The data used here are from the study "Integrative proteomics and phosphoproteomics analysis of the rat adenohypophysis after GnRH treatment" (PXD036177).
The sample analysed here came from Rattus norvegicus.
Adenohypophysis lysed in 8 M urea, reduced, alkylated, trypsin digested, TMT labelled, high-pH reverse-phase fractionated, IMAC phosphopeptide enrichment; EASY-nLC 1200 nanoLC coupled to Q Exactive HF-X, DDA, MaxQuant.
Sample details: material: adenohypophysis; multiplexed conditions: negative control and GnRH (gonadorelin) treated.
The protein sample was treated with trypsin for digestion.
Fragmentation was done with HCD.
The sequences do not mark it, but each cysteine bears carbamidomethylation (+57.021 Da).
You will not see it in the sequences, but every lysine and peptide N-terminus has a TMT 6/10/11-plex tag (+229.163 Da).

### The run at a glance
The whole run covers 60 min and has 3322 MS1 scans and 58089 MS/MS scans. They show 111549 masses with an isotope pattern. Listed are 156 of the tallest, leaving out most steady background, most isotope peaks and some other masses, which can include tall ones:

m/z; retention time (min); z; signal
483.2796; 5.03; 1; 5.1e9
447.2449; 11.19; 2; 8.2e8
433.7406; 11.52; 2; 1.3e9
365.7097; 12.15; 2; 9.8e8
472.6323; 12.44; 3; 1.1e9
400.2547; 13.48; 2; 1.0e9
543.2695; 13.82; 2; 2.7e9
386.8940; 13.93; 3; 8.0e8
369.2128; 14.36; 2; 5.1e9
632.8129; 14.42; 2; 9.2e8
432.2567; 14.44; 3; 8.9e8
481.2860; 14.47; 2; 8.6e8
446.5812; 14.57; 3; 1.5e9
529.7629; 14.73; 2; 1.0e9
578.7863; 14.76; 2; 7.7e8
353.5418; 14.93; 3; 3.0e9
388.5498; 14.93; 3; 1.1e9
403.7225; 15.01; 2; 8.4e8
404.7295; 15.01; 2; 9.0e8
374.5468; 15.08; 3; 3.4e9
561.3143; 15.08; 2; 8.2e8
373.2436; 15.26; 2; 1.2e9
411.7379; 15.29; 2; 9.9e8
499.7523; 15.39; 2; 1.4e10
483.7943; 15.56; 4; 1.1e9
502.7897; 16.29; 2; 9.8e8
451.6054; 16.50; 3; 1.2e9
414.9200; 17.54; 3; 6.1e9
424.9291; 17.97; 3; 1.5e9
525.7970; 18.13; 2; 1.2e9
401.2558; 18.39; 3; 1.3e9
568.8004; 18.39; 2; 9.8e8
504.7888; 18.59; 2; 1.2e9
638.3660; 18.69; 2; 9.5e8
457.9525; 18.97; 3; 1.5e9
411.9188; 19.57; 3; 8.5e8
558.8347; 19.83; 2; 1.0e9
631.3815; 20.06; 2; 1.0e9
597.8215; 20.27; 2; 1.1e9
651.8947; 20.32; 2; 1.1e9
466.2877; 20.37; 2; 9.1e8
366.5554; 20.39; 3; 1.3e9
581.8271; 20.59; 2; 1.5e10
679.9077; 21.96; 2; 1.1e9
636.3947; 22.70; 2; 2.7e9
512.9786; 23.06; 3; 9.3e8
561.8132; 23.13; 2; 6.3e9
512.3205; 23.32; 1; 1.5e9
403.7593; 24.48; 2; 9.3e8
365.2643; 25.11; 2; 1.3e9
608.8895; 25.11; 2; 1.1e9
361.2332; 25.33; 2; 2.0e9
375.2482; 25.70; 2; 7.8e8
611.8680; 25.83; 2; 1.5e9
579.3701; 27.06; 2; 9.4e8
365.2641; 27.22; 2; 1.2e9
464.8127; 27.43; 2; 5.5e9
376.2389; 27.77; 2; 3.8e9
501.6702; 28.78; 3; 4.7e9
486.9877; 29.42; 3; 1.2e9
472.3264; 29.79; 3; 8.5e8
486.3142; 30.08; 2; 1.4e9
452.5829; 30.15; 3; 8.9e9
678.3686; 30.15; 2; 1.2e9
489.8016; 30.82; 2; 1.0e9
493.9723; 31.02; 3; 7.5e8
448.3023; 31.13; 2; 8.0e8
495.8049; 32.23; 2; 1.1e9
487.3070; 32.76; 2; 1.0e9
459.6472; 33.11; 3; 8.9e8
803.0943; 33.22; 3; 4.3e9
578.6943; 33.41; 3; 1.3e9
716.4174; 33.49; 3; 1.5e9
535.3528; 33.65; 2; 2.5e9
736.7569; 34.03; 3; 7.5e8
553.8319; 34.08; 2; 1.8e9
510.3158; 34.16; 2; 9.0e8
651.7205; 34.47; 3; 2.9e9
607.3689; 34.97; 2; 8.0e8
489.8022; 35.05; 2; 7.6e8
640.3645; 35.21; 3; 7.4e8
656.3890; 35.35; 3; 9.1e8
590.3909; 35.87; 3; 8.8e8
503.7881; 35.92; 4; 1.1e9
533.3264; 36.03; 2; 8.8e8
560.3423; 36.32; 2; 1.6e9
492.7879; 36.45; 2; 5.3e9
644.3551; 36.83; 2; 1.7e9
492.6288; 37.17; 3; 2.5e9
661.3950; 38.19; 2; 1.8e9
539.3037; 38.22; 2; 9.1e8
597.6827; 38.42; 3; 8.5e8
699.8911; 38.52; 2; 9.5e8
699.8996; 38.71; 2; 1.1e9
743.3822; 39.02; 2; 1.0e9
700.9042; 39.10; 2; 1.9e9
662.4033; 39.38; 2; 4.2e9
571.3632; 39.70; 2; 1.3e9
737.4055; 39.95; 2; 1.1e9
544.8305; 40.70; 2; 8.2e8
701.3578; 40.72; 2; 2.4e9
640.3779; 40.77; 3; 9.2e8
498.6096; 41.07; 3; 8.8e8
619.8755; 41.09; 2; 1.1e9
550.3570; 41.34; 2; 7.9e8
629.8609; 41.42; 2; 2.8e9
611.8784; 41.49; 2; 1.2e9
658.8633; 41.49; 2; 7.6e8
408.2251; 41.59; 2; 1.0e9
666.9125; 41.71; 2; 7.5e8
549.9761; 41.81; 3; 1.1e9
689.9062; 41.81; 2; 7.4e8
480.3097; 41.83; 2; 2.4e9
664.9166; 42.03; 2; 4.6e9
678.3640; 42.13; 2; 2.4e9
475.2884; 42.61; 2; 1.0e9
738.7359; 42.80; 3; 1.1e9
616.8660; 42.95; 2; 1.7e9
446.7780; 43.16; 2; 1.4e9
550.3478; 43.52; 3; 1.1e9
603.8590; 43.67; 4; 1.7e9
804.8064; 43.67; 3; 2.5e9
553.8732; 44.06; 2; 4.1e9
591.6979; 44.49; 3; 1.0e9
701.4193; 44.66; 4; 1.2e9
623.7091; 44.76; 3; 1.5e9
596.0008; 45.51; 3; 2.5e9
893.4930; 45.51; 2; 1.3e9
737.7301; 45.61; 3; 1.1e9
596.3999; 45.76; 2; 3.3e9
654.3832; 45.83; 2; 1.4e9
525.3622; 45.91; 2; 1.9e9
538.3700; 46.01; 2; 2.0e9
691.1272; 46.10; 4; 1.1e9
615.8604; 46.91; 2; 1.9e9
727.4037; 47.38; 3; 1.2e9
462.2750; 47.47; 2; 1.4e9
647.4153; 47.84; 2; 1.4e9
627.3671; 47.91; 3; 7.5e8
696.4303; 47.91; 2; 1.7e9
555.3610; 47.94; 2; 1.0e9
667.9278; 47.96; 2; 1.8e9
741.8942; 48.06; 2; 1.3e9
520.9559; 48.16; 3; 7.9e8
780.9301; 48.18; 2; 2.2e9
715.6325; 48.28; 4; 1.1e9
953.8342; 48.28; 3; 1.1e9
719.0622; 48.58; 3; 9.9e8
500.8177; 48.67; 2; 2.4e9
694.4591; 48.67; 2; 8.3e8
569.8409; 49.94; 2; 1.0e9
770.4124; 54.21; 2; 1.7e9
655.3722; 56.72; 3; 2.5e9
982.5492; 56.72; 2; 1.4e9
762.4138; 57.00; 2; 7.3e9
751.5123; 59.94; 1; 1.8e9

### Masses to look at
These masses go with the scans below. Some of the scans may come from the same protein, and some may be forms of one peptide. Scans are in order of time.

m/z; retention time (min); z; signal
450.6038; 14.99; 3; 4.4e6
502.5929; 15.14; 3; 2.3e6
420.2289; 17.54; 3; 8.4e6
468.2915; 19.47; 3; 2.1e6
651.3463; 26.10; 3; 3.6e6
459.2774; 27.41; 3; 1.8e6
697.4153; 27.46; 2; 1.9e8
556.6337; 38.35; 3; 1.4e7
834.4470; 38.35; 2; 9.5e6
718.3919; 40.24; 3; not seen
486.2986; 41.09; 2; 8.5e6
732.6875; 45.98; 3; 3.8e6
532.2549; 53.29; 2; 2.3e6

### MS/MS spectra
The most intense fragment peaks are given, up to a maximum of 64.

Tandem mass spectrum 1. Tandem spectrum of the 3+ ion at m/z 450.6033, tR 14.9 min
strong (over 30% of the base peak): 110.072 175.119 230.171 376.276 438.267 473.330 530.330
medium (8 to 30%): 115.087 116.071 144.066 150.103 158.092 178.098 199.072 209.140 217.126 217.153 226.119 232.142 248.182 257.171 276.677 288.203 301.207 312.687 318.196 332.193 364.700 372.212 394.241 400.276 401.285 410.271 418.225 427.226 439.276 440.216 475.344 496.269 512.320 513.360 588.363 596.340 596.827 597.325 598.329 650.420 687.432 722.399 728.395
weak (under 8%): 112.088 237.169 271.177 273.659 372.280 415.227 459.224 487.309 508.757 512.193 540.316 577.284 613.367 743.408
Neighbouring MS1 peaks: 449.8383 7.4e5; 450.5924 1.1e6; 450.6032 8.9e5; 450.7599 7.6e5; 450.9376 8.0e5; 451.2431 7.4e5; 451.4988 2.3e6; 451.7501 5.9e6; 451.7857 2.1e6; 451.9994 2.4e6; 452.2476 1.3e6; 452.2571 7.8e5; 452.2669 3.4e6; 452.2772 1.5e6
Leading candidate: AHPQVDPK (almost certain, 99%)
Protein: Heparan sulfate glucosamine 3-O-sulfotransferase 1 (Hs3st1, Q9ESG5)
Explained peaks:
ion	m/z
imm(H)	110.072
y2	473.330
b2	438.267
y1	376.276
tag ion	230.171
b4^2	332.193
a2	410.271
b1	301.207
y3	588.363
int. PQVD	440.216
y4	687.432
y2^2	237.169

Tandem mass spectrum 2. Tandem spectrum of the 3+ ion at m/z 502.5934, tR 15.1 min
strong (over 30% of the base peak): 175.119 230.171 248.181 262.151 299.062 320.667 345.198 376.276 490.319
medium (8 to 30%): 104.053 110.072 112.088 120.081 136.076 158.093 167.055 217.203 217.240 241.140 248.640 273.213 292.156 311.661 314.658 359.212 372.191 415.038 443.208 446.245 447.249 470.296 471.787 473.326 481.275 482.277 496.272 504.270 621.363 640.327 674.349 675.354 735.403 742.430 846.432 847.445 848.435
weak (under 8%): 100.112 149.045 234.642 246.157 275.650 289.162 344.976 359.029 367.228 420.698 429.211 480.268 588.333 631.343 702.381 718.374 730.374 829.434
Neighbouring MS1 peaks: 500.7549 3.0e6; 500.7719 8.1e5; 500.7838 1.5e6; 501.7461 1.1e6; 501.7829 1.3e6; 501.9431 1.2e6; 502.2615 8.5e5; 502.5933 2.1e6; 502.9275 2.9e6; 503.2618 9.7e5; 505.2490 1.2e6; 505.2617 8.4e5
Leading candidate: EHSGMNMNK (almost certain, 99%)
Protein: RNA binding motif protein 6 (Rbm6, A0A8I6A326)
Explained peaks:
ion	m/z
tag ion	230.171
b4^2	320.667
y1	376.276
y2	490.319
imm(H)	110.072
b4-H2O^2	311.661
b6^2	443.208
b2	496.272
y3	621.363
b4	640.327
imm(M)	104.053
b1	359.212
b3^2	292.156
y4	735.403
b2^2	248.640
y4-NH3	718.374

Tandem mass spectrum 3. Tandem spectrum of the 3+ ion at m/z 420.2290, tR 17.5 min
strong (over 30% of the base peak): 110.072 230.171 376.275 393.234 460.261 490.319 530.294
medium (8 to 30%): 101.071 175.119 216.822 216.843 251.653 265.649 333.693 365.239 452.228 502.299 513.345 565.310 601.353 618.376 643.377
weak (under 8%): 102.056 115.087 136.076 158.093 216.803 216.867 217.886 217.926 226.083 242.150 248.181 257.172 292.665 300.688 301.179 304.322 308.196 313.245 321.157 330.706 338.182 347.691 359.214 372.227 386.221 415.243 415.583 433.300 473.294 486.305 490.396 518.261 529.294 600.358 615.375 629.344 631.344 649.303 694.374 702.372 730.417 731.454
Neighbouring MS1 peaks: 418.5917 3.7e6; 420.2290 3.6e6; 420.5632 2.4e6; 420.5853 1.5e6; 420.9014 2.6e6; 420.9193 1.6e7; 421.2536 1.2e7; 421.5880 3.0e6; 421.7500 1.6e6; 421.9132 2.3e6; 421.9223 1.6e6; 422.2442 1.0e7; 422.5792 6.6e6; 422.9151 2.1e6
Leading candidate: ETPHINYR (almost certain, 99%)
Protein: RNA binding motif protein 6 (Rbm6, A0A8I6A326)
Explained peaks:
ion	m/z
imm(H)	110.072
tag ion	230.171
b2	460.261
y4	565.310
y3	452.228
y1	175.119
b4^2	347.691
b1	359.214
b4	694.374
y5	702.372
imm(E)	102.056
y1-NH3	158.093
y2-NH3	321.157
imm(Y)	136.076
y2	338.182

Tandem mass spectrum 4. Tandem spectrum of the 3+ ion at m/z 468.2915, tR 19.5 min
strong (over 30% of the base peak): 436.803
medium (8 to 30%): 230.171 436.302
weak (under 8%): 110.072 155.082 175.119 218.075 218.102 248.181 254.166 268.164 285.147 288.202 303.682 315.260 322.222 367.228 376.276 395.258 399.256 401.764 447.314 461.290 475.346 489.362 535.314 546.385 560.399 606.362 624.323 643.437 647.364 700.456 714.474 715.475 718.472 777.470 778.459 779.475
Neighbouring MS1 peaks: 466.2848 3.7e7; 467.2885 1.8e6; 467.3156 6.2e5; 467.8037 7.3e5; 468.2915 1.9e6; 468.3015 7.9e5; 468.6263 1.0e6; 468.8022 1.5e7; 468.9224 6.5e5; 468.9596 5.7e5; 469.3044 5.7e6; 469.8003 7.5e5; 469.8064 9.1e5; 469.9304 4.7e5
Leading candidate: HPAAPGPGLK (almost certain, 99%)
Protein: Heparan sulfate glucosamine 3-O-sulfotransferase 1 (Hs3st1, Q9ESG5)
Explained peaks:
ion	m/z
tag ion	230.171
y1	376.276
b1	367.228
b4	606.362
y4^2	322.222
y4	643.437
y5	700.456
y3	546.385
imm(H)	110.072
b3	535.314
y2	489.362
b3^2	268.164
y6^2	399.256
b4^2	303.682

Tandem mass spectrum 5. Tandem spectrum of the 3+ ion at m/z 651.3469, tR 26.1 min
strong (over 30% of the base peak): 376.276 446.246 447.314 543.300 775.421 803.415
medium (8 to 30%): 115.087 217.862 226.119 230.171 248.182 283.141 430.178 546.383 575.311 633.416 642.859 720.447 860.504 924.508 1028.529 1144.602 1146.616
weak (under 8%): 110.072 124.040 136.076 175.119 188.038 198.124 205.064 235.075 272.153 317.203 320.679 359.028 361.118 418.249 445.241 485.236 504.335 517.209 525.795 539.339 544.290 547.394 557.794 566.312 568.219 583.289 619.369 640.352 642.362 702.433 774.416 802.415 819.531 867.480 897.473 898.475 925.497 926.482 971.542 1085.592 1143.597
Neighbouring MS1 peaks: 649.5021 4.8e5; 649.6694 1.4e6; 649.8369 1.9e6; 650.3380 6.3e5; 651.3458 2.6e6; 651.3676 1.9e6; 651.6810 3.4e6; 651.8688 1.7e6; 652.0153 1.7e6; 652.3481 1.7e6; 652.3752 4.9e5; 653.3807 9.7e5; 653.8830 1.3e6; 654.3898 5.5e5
Leading candidate: SEPPYPQGM(ox)SSVAK (almost certain, 99%)
Protein: Ribosomal protein S6 kinase (Rps6ka5, D3ZY17)
Explained peaks:
ion	m/z
b5	803.415
y2	447.314
b2	446.246
y1	376.276
a5	775.421
b3	543.300
int. PQ	226.119
y5	720.447
tag ion	230.171
y3	546.383
y4	633.416
int. PQG	283.141
y9^2	575.311
y7-CH4SO	860.504
y7	924.508
int. PQGM(ox)	430.178
b7	1028.529
b1	317.203
int. GM(ox)	205.064
int. PQ-CO	198.124
b4	640.352
y9-H2O^2	566.312
y5-H2O	702.433
imm(Y)	136.076
int. PPYPQ	583.289
a2	418.249
int. PQGM(ox)S	517.209
y6	867.480
int. M(ox)S	235.075

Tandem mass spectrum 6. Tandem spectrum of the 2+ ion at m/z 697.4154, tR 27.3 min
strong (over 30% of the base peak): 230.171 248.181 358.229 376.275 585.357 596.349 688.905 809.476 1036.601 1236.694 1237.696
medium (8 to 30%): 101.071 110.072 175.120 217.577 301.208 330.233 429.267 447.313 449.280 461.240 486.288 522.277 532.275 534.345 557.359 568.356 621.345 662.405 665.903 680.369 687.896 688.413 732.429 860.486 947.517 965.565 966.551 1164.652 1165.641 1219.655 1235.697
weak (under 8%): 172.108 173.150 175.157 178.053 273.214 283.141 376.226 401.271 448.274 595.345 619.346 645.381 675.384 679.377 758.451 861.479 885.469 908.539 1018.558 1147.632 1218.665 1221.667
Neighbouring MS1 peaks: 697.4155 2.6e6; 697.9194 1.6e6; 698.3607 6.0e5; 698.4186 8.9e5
Leading candidate: QAGVFQSAK (almost certain, 99%)
Protein: Cytochrome c oxidase subunit 6C-2 (Cox6c2, P11951)
Explained peaks:
ion	m/z
tag ion	230.171
b1	358.229
precursor-NH3^2	688.905
y8	1036.601
b4	585.357
y1	376.275
y5	809.476
y3	534.345
b2	429.267
y7	965.565
b3	486.288
precursor-H2O^2	688.413
y2	447.313
b6	860.486
y4	662.405
b5	732.429
a1	330.233
a4	557.359
b7	947.517
imm(Q)	101.071
b8	1018.558
y4-NH3	645.381
a2	401.271
y6	908.539

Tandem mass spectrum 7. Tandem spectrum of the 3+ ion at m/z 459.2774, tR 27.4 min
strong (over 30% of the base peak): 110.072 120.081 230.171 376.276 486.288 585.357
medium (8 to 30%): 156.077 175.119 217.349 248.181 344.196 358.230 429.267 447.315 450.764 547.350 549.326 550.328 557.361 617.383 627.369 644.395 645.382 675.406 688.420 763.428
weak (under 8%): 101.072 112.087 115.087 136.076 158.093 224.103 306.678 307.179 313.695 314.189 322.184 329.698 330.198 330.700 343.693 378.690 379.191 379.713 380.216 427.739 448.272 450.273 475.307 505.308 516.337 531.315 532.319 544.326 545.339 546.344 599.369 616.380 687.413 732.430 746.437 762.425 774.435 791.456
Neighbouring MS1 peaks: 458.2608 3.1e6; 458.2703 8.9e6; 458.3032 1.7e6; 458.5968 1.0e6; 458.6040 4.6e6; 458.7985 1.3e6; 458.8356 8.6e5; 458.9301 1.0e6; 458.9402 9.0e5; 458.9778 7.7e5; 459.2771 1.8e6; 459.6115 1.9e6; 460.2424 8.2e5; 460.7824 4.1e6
Compared with scan 6, this peptide measures about 18.01 Da lighter. Shared peaks include that scan's b1, b2, b3, b4, b5, y1 and y2. Moved by the same mass: that scan's y3 to 516.337, y4 to 644.395, y5 to 791.456.
Leading candidate: QAGVFQS(-h2o)AK (highly likely, 90%)
Protein: Cytochrome c oxidase subunit 6C-2 (Cox6c2, P11951)
Explained peaks:
ion	m/z
imm(F)	120.081
b3	486.288
b4	585.357
tag ion	230.171
y1	376.276
y4-NH3	627.369
a4	557.361
b1	358.230
y2	447.315
y4	644.395
b2	429.267
y3	516.337
y4-NH3^2	314.189
b5	732.430
imm(Q)	101.072
y4-H2O^2	313.695
y5-NH3	774.435
y5	791.456

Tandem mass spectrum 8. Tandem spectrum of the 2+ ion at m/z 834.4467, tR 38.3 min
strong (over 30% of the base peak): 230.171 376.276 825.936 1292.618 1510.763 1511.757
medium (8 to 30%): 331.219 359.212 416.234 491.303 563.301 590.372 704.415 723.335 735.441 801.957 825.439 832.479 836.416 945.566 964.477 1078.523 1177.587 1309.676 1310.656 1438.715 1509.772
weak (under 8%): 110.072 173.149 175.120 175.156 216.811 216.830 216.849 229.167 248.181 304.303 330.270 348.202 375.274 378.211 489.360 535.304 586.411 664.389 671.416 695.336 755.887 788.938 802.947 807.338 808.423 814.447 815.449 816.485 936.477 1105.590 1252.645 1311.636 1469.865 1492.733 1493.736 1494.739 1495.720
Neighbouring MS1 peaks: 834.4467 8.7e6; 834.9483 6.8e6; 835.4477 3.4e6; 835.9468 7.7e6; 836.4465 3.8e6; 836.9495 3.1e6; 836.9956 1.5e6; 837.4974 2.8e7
Leading candidate: EGFCLQNVDK (almost certain, 99%)
Protein: Ribosomal protein S6 kinase (Rps6ka5, D3ZY17)
Explained peaks:
ion	m/z
y1	376.276
tag ion	230.171
b9	1292.618
precursor-NH3^2	825.936
b1	359.212
y2	491.303
y4	704.415
y9	1309.676
b4	723.335
precursor-H2O^2	825.439
b7	1078.523
b6	964.477
b5	836.416
b3	563.301
y5	832.479
b2	416.234
b8	1177.587
y6	945.566
y3	590.372
a1	331.219
a3	535.304
y7	1105.590
y5-NH3	815.449
a5	808.423
a4	695.336
a6	936.477
y8	1252.645

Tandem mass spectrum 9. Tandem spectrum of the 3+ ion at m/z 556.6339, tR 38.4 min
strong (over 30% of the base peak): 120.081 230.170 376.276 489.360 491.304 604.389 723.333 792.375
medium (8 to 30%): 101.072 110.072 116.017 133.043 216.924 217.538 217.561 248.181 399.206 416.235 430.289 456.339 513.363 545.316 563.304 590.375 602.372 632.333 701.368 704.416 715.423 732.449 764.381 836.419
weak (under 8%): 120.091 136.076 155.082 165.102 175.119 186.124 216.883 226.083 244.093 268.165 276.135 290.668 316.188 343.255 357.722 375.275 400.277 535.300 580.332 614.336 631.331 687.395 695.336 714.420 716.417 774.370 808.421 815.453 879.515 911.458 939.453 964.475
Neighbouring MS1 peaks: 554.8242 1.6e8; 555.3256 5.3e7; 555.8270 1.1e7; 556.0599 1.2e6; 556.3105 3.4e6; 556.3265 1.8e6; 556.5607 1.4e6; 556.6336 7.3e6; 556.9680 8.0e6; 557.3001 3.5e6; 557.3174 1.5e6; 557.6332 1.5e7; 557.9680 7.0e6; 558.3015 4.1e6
Same neutral mass as scan 8, in a different charge state and at about the same time. The peaks in common include that scan's b3, b4, b5, b6, y1, y2, y3 and y4.
Leading candidate: EGFCLQNVDK (almost certain, 99%)
Protein: Ribosomal protein S6 kinase (Rps6ka5, D3ZY17)
Explained peaks:
ion	m/z
imm(F)	120.081
y1	376.276
y2	491.304
b4	723.333
tag ion	230.170
imm(C(cam))	133.043
b3	563.304
y4	704.416
imm(Q)	101.072
y3	590.375
b5	836.419
b2	416.235
a4	695.336
y4-NH3	687.395
y5-NH3	815.453
b6	964.475
a5	808.421
Another precursor seems to contribute: TVDSCFQDLK (3+, m/z 557.63): b2 430.289, y2 489.360, b3 545.316, y3 604.389, y4 732.449, b5 792.375, y5 879.515

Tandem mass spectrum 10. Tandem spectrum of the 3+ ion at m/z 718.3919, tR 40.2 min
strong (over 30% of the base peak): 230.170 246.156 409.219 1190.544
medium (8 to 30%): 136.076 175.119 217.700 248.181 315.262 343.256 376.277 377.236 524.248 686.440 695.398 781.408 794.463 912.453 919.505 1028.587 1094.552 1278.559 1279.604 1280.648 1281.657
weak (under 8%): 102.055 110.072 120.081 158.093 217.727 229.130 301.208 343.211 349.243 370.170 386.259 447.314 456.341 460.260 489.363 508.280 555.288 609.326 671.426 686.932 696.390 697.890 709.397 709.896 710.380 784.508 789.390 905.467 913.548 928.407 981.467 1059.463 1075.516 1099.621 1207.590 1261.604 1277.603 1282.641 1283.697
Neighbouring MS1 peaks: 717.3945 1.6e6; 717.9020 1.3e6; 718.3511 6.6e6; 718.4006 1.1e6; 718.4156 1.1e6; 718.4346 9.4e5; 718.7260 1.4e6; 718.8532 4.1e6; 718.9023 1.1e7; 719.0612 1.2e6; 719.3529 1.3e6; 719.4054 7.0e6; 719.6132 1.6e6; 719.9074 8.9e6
Leading candidate: GVPPDVPSGAGAPPGLPDAPR (more likely than not, 65%)
Protein: Zinc finger and BTB domain-containing protein 7A (Zbtb7a, Q9QZ48), if the peptide is right
Explained peaks:
ion	m/z
tag ion	230.170
y1	175.119
y9	919.505
b5	695.398
b6	794.463
y9^2	460.260
b2	386.259
y1-NH3	158.093
y3	343.211
y5	555.288

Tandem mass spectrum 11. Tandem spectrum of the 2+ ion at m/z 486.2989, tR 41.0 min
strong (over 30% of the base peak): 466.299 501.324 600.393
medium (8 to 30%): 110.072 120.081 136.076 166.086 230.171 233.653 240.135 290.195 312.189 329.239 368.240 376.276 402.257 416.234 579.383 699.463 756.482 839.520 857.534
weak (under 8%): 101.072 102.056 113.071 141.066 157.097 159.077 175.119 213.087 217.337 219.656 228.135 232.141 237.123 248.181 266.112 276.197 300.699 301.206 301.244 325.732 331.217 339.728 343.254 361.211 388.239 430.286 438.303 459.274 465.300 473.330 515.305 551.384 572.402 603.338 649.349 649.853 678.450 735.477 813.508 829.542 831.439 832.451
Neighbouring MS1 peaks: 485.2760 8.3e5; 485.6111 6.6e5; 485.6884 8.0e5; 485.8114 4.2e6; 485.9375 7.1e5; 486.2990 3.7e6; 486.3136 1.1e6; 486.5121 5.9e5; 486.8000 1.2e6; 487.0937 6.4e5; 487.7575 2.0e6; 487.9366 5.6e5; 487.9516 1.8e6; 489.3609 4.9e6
Leading candidate: VHIVGAF (almost certain, 98%)
Protein: Cytochrome c oxidase subunit 6C-2 (Cox6c2, P11951) (or a close relative)
Explained peaks:
ion	m/z
b2	466.299
y1	166.086
b3	579.383
tag ion	230.171
b5^2	368.240
imm(F)	120.081
imm(H)	110.072
b1	329.239
y2	237.123
b4	678.450
b5	735.477
int. VGA	228.135
b4^2	339.728
a2	438.303
a3	551.384
a1	301.244

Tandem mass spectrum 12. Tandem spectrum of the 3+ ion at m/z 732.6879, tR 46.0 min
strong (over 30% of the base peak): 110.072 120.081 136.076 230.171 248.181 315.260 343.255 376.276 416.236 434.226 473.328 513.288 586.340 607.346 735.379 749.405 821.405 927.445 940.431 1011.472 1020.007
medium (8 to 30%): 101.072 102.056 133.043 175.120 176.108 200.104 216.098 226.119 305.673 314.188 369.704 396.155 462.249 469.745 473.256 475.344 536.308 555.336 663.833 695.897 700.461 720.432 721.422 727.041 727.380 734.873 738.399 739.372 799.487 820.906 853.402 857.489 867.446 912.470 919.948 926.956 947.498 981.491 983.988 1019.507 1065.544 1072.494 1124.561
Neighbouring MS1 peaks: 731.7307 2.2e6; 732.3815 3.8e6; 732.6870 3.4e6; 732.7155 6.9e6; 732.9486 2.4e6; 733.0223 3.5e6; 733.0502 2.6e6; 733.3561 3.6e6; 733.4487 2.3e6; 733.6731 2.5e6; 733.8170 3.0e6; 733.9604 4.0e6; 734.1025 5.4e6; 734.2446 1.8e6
Leading candidate: DAGIYYCLASNNYGMVR (almost certain, 99%)
Protein: Contactin-1 (Cntn1, Q63198)
Explained peaks:
ion	m/z
tag ion	230.171
imm(Y)	136.076
b2	416.236
b5	749.405
b4	586.340
y8	940.431
y9	1011.472
imm(C(cam))	133.043
b6	912.470
y1	175.120
b7	1072.494
y7	853.402
y10	1124.561
b3	473.256
y4	462.249

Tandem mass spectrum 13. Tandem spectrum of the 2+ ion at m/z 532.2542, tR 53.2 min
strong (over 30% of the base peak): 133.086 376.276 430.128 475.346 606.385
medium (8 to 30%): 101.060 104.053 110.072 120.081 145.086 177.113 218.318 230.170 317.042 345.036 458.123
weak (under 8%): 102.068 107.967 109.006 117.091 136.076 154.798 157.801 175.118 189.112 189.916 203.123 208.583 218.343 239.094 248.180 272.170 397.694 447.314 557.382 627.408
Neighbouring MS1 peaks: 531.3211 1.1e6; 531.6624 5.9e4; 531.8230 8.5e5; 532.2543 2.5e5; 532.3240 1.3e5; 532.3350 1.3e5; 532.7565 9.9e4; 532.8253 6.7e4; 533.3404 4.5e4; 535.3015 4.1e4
Leading candidate: unassigned

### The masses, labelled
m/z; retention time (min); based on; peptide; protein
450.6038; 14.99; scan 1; AHPQVDPK; Hs3st1
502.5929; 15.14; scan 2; EHSGMNMNK; Rbm6
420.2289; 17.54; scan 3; ETPHINYR; Rbm6
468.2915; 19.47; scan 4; HPAAPGPGLK; Hs3st1
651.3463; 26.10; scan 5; SEPPYPQGM(ox)SSVAK; Rps6ka5
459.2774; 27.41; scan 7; QAGVFQS(-h2o)AK; Cox6c2
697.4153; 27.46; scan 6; QAGVFQSAK; Cox6c2
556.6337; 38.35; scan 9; EGFCLQNVDK; Rps6ka5
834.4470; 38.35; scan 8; EGFCLQNVDK; Rps6ka5
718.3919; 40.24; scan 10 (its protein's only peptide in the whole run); GVPPDVPSGAGAPPGLPDAPR (uncertain); Zbtb7a, if the peptide is right (rests on one peptide)
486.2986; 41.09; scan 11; VHIVGAF; Cox6c2 (or a close relative)
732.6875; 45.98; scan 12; DAGIYYCLASNNYGMVR; Cntn1
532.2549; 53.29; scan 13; unknown; -

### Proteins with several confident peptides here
- Scans 1 and 4: 2 peptides of Heparan sulfate glucosamine 3-O-sulfotransferase 1 (Hs3st1, Q9ESG5). These scans cover residues 21-30 and 277-284 of its 311 residues.
- Scans 2 and 3: 2 peptides of RNA binding motif protein 6 (Rbm6, A0A8I6A326). These scans cover residues 150-157 and 305-313 of its 1120 residues.
- Scans 5, 8 and 9: 2 peptides of Ribosomal protein S6 kinase (Rps6ka5, D3ZY17). These scans cover residues 302-315 and 756-765 of its 827 residues.
- Scans 6, 7 and 11: 2 peptides of Cytochrome c oxidase subunit 6C-2 (Cox6c2, P11951). These scans cover residues 22-28 and 68-76 of its 76 residues. 1 of the peptides could also come from a close relative.